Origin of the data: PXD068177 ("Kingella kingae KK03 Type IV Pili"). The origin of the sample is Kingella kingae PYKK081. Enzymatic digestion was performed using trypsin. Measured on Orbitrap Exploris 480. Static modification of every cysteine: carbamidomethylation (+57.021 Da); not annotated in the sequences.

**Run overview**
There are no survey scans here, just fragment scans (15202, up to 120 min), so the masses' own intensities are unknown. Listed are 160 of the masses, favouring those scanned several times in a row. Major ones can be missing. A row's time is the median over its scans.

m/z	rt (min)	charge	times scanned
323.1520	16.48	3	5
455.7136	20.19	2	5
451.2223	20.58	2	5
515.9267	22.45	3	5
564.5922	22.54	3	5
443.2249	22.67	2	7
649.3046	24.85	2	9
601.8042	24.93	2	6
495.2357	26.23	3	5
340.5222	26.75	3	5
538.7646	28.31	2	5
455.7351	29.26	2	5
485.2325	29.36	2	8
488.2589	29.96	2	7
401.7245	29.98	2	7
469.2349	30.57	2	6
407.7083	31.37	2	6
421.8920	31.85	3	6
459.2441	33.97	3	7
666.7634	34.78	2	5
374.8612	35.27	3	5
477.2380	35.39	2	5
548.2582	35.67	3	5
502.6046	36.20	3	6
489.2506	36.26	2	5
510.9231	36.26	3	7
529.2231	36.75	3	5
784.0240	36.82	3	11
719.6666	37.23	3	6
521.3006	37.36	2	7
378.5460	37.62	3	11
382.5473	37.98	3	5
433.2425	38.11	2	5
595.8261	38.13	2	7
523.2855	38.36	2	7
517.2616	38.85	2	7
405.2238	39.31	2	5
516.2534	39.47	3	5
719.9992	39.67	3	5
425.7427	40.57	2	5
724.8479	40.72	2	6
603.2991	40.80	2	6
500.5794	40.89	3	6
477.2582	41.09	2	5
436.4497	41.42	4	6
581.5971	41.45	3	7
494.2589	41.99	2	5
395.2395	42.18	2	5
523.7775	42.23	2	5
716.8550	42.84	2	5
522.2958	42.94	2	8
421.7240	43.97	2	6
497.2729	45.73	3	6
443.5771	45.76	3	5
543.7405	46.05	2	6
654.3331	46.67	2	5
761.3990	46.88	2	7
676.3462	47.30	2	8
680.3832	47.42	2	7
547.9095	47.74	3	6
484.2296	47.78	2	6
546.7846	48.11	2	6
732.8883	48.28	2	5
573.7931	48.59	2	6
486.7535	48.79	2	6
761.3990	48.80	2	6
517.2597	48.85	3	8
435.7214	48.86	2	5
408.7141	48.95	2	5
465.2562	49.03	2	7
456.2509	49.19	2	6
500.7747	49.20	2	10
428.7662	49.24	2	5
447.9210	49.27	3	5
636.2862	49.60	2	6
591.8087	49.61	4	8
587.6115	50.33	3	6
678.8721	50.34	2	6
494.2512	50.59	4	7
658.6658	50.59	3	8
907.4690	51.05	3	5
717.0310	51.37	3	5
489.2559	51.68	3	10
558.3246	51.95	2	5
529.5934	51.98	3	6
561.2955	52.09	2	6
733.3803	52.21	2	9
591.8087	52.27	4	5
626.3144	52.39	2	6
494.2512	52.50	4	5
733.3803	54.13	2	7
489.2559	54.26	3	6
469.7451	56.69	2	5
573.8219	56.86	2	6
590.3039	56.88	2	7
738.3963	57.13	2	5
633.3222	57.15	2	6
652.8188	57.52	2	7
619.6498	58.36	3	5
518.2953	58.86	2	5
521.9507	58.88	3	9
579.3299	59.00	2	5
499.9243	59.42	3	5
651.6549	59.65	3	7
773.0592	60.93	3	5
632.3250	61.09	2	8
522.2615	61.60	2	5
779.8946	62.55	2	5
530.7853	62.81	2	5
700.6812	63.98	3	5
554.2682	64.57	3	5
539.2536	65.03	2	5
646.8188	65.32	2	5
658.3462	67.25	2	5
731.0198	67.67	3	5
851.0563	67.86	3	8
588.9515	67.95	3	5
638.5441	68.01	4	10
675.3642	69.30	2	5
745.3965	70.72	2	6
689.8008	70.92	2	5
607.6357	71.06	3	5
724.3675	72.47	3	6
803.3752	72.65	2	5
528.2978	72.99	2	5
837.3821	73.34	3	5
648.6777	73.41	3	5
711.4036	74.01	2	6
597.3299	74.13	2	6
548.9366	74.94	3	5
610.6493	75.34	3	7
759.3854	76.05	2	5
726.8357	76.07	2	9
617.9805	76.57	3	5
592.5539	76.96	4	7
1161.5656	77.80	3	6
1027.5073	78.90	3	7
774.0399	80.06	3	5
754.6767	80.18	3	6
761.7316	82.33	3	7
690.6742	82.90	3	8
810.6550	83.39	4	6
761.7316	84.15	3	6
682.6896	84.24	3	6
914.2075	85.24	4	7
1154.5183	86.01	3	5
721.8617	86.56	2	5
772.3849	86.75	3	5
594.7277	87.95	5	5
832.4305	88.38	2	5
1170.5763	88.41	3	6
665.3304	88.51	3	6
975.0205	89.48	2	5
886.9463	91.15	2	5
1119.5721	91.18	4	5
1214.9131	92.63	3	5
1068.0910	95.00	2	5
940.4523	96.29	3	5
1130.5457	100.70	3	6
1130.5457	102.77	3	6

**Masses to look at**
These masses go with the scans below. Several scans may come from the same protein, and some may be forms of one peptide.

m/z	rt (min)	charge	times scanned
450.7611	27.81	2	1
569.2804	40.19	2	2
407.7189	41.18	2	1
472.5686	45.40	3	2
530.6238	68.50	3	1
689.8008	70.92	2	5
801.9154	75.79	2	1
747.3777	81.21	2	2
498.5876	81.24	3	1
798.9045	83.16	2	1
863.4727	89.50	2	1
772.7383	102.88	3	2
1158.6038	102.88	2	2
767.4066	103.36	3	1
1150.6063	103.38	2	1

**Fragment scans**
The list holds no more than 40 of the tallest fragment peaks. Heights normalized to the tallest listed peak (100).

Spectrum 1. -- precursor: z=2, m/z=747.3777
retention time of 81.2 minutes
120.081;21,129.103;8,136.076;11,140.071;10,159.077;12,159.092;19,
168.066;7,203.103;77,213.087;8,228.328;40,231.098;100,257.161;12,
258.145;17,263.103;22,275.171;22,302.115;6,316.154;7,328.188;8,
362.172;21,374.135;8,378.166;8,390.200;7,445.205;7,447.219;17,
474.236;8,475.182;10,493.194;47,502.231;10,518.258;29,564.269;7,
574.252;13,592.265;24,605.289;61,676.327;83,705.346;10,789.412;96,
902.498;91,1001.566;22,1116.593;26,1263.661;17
Ions assigned: 275.17 = y2, 390.20 = y3, 447.22 = y4, 518.26 = y5, 605.29 = y6, 676.33 = y7, 789.41 = y8, 902.50 = y9, 1001.57 = y10, 1116.59 = y11, 1263.66 = y12, 231.10 = b2, 378.17 = b3, 493.19 = b4, 592.27 = b5, 705.35 = b6, 129.10 = y1-H2O, 257.16 = y2-H2O, 258.15 = y2-NH3, 213.09 = b2-H2O, 475.18 = b4-H2O, 574.25 = b5-H2O, 203.10 = a2, 564.27 = a5, 159.08 = internal AS, 263.10 = internal FD, 328.19 = internal DVI, 362.17 = internal FDV, 120.08 = F immonium
Peptide matches: {"TEFDVILASAGDQK": "99%"}

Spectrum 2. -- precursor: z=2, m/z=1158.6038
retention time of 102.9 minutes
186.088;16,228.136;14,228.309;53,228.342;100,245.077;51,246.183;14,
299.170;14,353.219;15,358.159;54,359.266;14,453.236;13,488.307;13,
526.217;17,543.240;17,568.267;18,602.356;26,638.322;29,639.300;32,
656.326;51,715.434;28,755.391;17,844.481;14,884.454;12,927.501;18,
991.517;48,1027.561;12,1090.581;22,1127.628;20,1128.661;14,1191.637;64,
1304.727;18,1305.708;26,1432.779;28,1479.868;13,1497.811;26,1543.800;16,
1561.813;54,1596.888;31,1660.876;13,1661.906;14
Ions assigned: 246.18 = y2, 359.27 = y3, 488.31 = y4, 602.36 = y5, 715.43 = y6, 844.48 = y7, 991.52 = y8, 1090.58 = y9, 1191.64 = y10, 1304.73 = y11, 1432.78 = y12, 1561.81 = y13, 1660.88 = y14, 245.08 = b2, 358.16 = b3, 656.33 = b6, 755.39 = b7, 1127.63 = y10-CH4SO, 1497.81 = y13-CH4SO, 1543.80 = y13-H2O, 1596.89 = y14-CH4SO, 1027.56 = y18-H2O²⁺, 453.24 = b4-H2O, 568.27 = b5-NH3, 638.32 = b6-H2O, 639.30 = b6-NH3, 186.09 = internal NA, 228.14 = internal LN, 299.17 = internal LNA
Peptide matches: {"EDILNAVEQLTVM(+15.99)ELNELVK": "99%"}

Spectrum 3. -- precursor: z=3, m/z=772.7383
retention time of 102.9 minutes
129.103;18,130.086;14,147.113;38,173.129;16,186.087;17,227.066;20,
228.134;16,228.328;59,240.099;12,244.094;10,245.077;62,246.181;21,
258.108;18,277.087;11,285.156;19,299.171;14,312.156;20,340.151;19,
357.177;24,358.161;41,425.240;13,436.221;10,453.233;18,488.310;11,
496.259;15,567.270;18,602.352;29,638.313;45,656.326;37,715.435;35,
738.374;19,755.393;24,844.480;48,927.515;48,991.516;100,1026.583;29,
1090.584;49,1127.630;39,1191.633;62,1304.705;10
The same neutral mass as scan 2, at another charge and at about the same time. The peaks in common include that scan's y4, y5, y6, y7, y8, y9, y10 and y11.
Ions assigned: 147.11 = y1, 246.18 = y2, 488.31 = y4, 602.35 = y5, 715.44 = y6, 844.48 = y7, 991.52 = y8, 496.26 = y8²⁺, 1090.58 = y9, 1191.63 = y10, 1304.71 = y11, 245.08 = b2, 358.16 = b3, 656.33 = b6, 755.39 = b7, 129.10 = y1-H2O, 130.09 = y1-NH3, 927.52 = y8-CH4SO, 1026.58 = y9-CH4SO, 1127.63 = y10-CH4SO, 227.07 = b2-H2O, 340.15 = b3-H2O, 453.23 = b4-H2O, 638.31 = b6-H2O, 738.37 = b7-NH3, 186.09 = internal NA, 228.13 = internal LN, 240.10 = internal EQ-H2O, 244.09 = internal NE, 258.11 = internal EQ, 277.09 = internal M(+15.99)E, 285.16 = internal NAV, 299.17 = internal LNA, 357.18 = internal VEQ
Peptide matches: {"EDILNAVEQLTVM(+15.99)ELNELVK": "99%"}

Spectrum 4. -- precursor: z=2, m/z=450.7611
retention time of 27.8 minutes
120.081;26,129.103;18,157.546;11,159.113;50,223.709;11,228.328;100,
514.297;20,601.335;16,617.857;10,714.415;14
Ions assigned: 514.30 = y5, 601.34 = y6, 714.42 = y7, 129.10 = y1-H2O, 159.11 = a2
Peptide matches: {"SVISPAAQK": "90%"}

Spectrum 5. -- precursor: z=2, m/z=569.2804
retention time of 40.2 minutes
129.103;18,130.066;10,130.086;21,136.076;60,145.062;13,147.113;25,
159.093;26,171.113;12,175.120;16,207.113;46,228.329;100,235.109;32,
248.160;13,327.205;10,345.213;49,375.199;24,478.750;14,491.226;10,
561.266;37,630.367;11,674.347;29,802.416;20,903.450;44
Ions assigned: 175.12 = y1, 375.20 = y3, 561.27 = y5, 674.35 = y6, 802.42 = y7, 903.45 = y8, 235.11 = b2, 478.75 = y9-H2O²⁺, 207.11 = a2, 136.08 = Y immonium
Peptide matches: {"YATQLADAER": "99%"}

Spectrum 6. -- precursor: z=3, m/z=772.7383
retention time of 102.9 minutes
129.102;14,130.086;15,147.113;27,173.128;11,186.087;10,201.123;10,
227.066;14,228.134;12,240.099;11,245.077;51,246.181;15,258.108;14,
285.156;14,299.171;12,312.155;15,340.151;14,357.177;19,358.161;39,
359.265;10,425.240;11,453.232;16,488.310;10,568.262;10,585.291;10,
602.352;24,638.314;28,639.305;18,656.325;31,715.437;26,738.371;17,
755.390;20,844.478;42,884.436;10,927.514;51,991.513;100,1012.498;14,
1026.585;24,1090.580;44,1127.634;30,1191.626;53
The same precursor as scan 3 and at about the same time. Recurring here: scan 3's y2, y4, y5, y6, y7, y8, y9 and y10.
Ions assigned: 147.11 = y1, 246.18 = y2, 359.27 = y3, 488.31 = y4, 602.35 = y5, 715.44 = y6, 844.48 = y7, 991.51 = y8, 1090.58 = y9, 1191.63 = y10, 245.08 = b2, 358.16 = b3, 585.29 = b5, 656.33 = b6, 755.39 = b7, 884.44 = b8, 1012.50 = b9, 129.10 = y1-H2O, 130.09 = y1-NH3, 927.51 = y8-CH4SO, 1026.59 = y9-CH4SO, 1127.63 = y10-CH4SO, 227.07 = b2-H2O, 340.15 = b3-H2O, 453.23 = b4-H2O, 568.26 = b5-NH3, 638.31 = b6-H2O, 639.31 = b6-NH3, 738.37 = b7-NH3, 173.13 = internal TV-CO, 186.09 = internal NA, 201.12 = internal TV, 228.13 = internal LN, 240.10 = internal EQ-H2O, 258.11 = internal EQ, 285.16 = internal NAV, 299.17 = internal LNA, 357.18 = internal VEQ
Peptide matches: {"EDILNAVEQLTVM(+15.99)ELNELVK": "99%"}

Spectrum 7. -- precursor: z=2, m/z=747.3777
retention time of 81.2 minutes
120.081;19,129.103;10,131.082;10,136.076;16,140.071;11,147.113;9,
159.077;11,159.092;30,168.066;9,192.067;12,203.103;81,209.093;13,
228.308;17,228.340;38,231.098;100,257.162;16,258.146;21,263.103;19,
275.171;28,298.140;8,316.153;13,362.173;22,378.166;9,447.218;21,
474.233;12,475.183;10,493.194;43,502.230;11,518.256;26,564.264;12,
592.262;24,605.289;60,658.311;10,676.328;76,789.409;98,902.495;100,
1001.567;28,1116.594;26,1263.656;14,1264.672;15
The same precursor as scan 1 and at about the same time. Shared peaks include scan 1's y5, y6, y7, y8, y9, y10, y11 and y12.
Ions assigned: 147.11 = y1, 275.17 = y2, 447.22 = y4, 518.26 = y5, 605.29 = y6, 676.33 = y7, 789.41 = y8, 902.50 = y9, 1001.57 = y10, 1116.59 = y11, 1263.66 = y12, 231.10 = b2, 378.17 = b3, 493.19 = b4, 592.26 = b5, 129.10 = y1-H2O, 257.16 = y2-H2O, 258.15 = y2-NH3, 658.31 = y7-H2O, 475.18 = b4-H2O, 203.10 = a2, 564.26 = a5, 131.08 = internal AS-CO, 159.08 = internal AS, 263.10 = internal FD, 362.17 = internal FDV, 120.08 = F immonium
Peptide matches: {"TEFDVILASAGDQK": "99%"}

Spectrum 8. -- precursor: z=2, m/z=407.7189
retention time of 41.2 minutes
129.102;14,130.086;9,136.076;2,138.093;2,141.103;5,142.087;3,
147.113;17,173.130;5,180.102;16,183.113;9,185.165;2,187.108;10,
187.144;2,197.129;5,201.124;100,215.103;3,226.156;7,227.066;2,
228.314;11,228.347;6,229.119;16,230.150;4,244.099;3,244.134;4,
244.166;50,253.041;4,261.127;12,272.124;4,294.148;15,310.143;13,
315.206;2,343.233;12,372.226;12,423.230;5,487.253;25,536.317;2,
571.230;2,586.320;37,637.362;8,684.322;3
Ions assigned: 147.11 = y1, 244.17 = y2, 315.21 = y3, 372.23 = y4, 487.25 = y5, 244.13 = y5²⁺, 586.32 = y6, 229.12 = b2, 129.10 = y1-H2O, 130.09 = y1-NH3, 226.16 = y2-H2O, 201.12 = a2, 187.11 = internal VD-CO, 215.10 = internal VD, 272.12 = internal VDG
Peptide matches: {"DLVDGAPK": "99%"}

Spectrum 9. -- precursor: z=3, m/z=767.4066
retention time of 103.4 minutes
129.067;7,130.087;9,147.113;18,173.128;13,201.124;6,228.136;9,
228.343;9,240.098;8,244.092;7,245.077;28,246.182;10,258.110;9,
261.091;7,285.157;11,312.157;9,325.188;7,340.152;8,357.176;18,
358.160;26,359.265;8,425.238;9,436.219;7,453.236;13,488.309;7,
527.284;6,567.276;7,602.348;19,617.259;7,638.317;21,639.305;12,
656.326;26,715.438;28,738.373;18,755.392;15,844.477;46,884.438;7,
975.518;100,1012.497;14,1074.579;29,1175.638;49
Against scan 2, this peptide measures about 16.00 Da lighter. Shared peaks include scan 2's b6, b7, y2, y3, y4, y5, y6 and y7. Moved by the same mass: that scan's y8 to 975.52, y9 to 1074.58, y10 to 1175.64.
Ions assigned: 147.11 = y1, 246.18 = y2, 359.27 = y3, 488.31 = y4, 602.35 = y5, 715.44 = y6, 844.48 = y7, 975.52 = y8, 1074.58 = y9, 1175.64 = y10, 245.08 = b2, 358.16 = b3, 656.33 = b6, 755.39 = b7, 884.44 = b8, 1012.50 = b9, 130.09 = y1-NH3, 340.15 = b3-H2O, 453.24 = b4-H2O, 567.28 = b5-H2O, 638.32 = b6-H2O, 639.31 = b6-NH3, 738.37 = b7-NH3, 173.13 = internal TV-CO, 201.12 = internal TV, 228.14 = internal LN, 240.10 = internal EQ-H2O, 244.09 = internal NE, 258.11 = internal EQ, 261.09 = internal ME, 285.16 = internal NAV, 357.18 = internal VEQ
Peptide matches: {"EDILNAVEQLTVMELNELVK": "99%"}

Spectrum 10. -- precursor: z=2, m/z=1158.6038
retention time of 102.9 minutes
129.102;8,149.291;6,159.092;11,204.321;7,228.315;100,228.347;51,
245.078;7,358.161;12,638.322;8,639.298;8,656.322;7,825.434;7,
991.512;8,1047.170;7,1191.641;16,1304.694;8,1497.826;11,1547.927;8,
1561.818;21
Same precursor as scan 2 and at about the same time. Shared peaks include that scan's b2, b3, b6, y8, y10 and y13.
Ions assigned: 991.51 = y8, 1191.64 = y10, 1304.69 = y11, 1561.82 = y13, 245.08 = b2, 358.16 = b3, 656.32 = b6, 129.10 = y1-H2O, 1497.83 = y13-CH4SO, 638.32 = b6-H2O, 639.30 = b6-NH3
Peptide matches: {"EDILNAVEQLTVM(+15.99)ELNELVK": "90%"}

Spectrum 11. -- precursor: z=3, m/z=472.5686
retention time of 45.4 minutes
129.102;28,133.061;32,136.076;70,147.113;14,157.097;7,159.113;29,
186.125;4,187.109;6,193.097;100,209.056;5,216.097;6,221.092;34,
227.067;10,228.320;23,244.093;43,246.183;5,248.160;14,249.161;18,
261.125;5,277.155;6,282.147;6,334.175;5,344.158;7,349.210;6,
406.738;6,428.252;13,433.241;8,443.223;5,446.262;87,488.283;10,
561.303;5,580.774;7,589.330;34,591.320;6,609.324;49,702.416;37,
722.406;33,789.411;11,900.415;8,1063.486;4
Ions assigned: 900.42 = y8, 1063.49 = y9, 580.77 = y10²⁺, 157.10 = b2, 129.10 = a2, 136.08 = Y immonium
Peptide matches: {"VGVPYDSGHLSER": "90%"}
Further peaks fit a co-eluting peptide: GYLYPTTK/2 at m/z 471.75, with 147.11 = y1, 221.09 = b2, 248.16 = y2, 334.18 = b3, 349.21 = y3, 446.26 = y4, 609.32 = y5, 722.41 = y6

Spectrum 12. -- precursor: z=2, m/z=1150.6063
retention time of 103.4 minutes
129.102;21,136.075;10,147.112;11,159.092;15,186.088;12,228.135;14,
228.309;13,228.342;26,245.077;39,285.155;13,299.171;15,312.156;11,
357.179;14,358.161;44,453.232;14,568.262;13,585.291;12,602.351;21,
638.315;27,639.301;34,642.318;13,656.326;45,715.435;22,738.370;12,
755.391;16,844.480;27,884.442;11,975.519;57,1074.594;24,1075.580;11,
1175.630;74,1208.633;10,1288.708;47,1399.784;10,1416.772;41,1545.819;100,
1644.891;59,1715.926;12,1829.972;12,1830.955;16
Same neutral mass as scan 9, at another charge and at about the same time. Shared peaks include scan 9's b8, y1, y5, y6, y7, y8, y9 and y10.
Ions assigned: 147.11 = y1, 602.35 = y5, 715.44 = y6, 844.48 = y7, 975.52 = y8, 1074.59 = y9, 1175.63 = y10, 1288.71 = y11, 1416.77 = y12, 1545.82 = y13, 1644.89 = y14, 1715.93 = y15, 1829.97 = y16, 245.08 = b2, 358.16 = b3, 585.29 = b5, 656.33 = b6, 755.39 = b7, 884.44 = b8, 129.10 = y1-H2O, 453.23 = b4-H2O, 568.26 = b5-NH3, 638.32 = b6-H2O, 639.30 = b6-NH3, 738.37 = b7-NH3, 186.09 = internal NA, 228.14 = internal LN, 285.16 = internal NAV, 299.17 = internal LNA, 357.18 = internal VEQ
Peptide matches: {"EDILNAVEQLTVMELNELVK": "99%"}

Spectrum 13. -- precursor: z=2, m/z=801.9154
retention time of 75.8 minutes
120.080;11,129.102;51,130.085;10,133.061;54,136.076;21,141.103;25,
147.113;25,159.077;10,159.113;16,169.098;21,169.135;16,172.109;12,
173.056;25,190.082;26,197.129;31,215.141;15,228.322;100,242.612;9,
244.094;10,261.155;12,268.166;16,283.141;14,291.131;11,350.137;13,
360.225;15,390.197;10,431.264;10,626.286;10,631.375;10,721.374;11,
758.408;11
Ions assigned: no ion series assigned
Peptide matches: none found

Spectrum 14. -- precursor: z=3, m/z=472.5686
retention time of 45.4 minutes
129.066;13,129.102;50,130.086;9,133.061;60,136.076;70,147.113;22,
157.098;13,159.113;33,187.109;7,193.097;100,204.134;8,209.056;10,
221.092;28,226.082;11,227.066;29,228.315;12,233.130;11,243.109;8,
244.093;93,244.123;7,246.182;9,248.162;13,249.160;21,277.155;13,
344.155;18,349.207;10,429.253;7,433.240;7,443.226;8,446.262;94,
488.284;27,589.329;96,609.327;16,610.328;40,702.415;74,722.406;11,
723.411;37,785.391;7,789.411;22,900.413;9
Ions assigned: 785.39 = y7, 900.41 = y8, 157.10 = b2, 129.10 = a2, 136.08 = Y immonium
Peptide matches: {"VGVPYDSGHLSER": "90%"}
Further peaks fit a co-eluting peptide: GYLYPTTK/2 at m/z 471.75, with 147.11 = y1, 221.09 = b2, 248.16 = y2, 349.21 = y3, 446.26 = y4, 609.33 = y5, 722.41 = y6

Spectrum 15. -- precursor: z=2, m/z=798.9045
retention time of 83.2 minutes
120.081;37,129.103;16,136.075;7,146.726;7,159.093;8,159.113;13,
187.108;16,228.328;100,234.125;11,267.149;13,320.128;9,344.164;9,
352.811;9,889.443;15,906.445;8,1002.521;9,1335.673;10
Ions assigned: 889.44 = y8, 1002.52 = y9, 1335.67 = y12, 234.13 = a2, 120.08 = F immonium, 136.08 = Y immonium
Peptide matches: {"NFYAVLASEELGQR": "60%"}

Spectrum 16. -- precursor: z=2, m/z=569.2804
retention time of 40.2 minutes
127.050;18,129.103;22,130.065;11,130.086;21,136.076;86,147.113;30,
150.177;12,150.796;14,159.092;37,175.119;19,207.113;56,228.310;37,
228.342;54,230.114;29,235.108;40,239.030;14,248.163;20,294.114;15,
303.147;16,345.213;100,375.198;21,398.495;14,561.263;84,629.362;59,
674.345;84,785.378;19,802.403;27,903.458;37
Same precursor as scan 5 and at about the same time. Recurring here: scan 5's b2, y1, y3, y5, y6, y7 and y8.
Ions assigned: 175.12 = y1, 375.20 = y3, 561.26 = y5, 674.35 = y6, 802.40 = y7, 903.46 = y8, 235.11 = b2, 785.38 = y7-NH3, 207.11 = a2, 230.11 = internal TQ, 136.08 = Y immonium
Peptide matches: {"YATQLADAER": "99%"}

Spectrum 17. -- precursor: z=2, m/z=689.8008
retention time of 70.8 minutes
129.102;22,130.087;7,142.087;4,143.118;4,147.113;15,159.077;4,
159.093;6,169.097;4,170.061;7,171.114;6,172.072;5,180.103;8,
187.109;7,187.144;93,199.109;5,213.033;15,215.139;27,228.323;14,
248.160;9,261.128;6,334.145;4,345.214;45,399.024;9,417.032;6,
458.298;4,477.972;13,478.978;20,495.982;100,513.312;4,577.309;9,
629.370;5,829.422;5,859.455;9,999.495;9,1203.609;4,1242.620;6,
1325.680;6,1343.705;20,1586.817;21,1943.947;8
Ions assigned: no ion series assigned
Peptide matches: no peptide assigned

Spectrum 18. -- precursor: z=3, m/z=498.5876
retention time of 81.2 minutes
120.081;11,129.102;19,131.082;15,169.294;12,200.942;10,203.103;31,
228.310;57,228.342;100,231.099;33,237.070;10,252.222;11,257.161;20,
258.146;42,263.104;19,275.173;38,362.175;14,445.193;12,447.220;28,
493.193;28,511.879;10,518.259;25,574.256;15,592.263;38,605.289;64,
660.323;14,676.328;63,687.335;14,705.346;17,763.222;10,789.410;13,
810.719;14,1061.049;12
The same neutral mass as scan 1, at another charge and at about the same time. Shared peaks include scan 1's b5, b6, y2, y4, y5, y6, y7 and y8.
Ions assigned: 275.17 = y2, 447.22 = y4, 518.26 = y5, 605.29 = y6, 676.33 = y7, 789.41 = y8, 231.10 = b2, 493.19 = b4, 592.26 = b5, 705.35 = b6, 129.10 = y1-H2O, 257.16 = y2-H2O, 258.15 = y2-NH3, 574.26 = b5-H2O, 687.34 = b6-H2O, 203.10 = a2, 263.10 = internal FD, 120.08 = F immonium
Peptide matches: {"TEFDVILASAGDQK": "99%"}

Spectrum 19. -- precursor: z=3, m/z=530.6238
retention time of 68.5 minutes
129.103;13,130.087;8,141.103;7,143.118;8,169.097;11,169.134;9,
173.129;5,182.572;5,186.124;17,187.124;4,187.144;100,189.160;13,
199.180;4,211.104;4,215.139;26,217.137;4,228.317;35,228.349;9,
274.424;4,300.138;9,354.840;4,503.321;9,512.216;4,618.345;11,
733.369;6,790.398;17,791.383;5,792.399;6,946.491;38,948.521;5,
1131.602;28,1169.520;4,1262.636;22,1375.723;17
Ions assigned: 1375.72 = y11, 215.14 = b2, 129.10 = y1-H2O, 130.09 = y1-NH3, 187.14 = a2
Peptide matches: {"TIEELQQKILCSK": "45%"}

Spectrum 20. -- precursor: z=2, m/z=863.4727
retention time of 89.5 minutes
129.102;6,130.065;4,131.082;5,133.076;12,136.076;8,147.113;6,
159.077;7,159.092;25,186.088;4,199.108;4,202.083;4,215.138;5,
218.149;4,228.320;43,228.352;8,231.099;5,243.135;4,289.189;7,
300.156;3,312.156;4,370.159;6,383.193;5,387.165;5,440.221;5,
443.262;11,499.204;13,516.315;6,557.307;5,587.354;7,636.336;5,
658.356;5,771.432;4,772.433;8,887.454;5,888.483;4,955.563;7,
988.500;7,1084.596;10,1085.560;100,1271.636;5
Ions assigned: 147.11 = y1, 218.15 = y2, 443.26 = y4, 557.31 = y5, 658.36 = y6, 771.43 = y7, 955.56 = y9, 1084.60 = y10, 243.14 = b2, 129.10 = y1-H2O, 312.16 = b3-H2O, 383.19 = b4-H2O, 440.22 = b5-H2O, 215.14 = a2
Peptide matches: {"ELSAGAIEALLTNPQAK": "99%"}

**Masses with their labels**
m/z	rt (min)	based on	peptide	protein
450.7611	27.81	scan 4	SVISPAAQK	slt
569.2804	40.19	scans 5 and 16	YATQLADAER	Lipoprotein (A0AAX2J356)
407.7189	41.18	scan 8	DLVDGAPK	rplL
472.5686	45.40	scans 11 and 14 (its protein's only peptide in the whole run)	VGVPYDSGHLSER	ftsA (rests on one peptide)
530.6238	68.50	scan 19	TIEELQQKILCSK (only a guess)	-
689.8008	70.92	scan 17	unassigned	-
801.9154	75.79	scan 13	unassigned	-
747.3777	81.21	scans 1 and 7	TEFDVILASAGDQK	rplL
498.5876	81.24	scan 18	TEFDVILASAGDQK	rplL
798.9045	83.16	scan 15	NFYAVLASEELGQR (uncertain)	slt, if the peptide is right
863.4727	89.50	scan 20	ELSAGAIEALLTNPQAK	Lipoprotein (A0AAX2J356)
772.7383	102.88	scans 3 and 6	EDILNAVEQLTVM(+15.99)ELNELVK	rplL
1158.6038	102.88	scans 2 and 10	EDILNAVEQLTVM(+15.99)ELNELVK	rplL
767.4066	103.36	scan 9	EDILNAVEQLTVMELNELVK	rplL
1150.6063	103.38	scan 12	EDILNAVEQLTVMELNELVK	rplL

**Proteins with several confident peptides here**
- Scans 1, 2, 3, 6, 7, 8, 9, 10, 12 and 18: 3 peptides of Large ribosomal subunit protein bL12 (rplL, A0AAX2J1S2). These scans cover residues 6-25, 55-68 and 88-95 of its 123 residues.
- Scans 5, 16 and 20: 2 peptides of Lipoprotein (NCTC10529_00653, A0AAX2J356). These scans cover residues 135-151 and 156-165 of its 183 residues.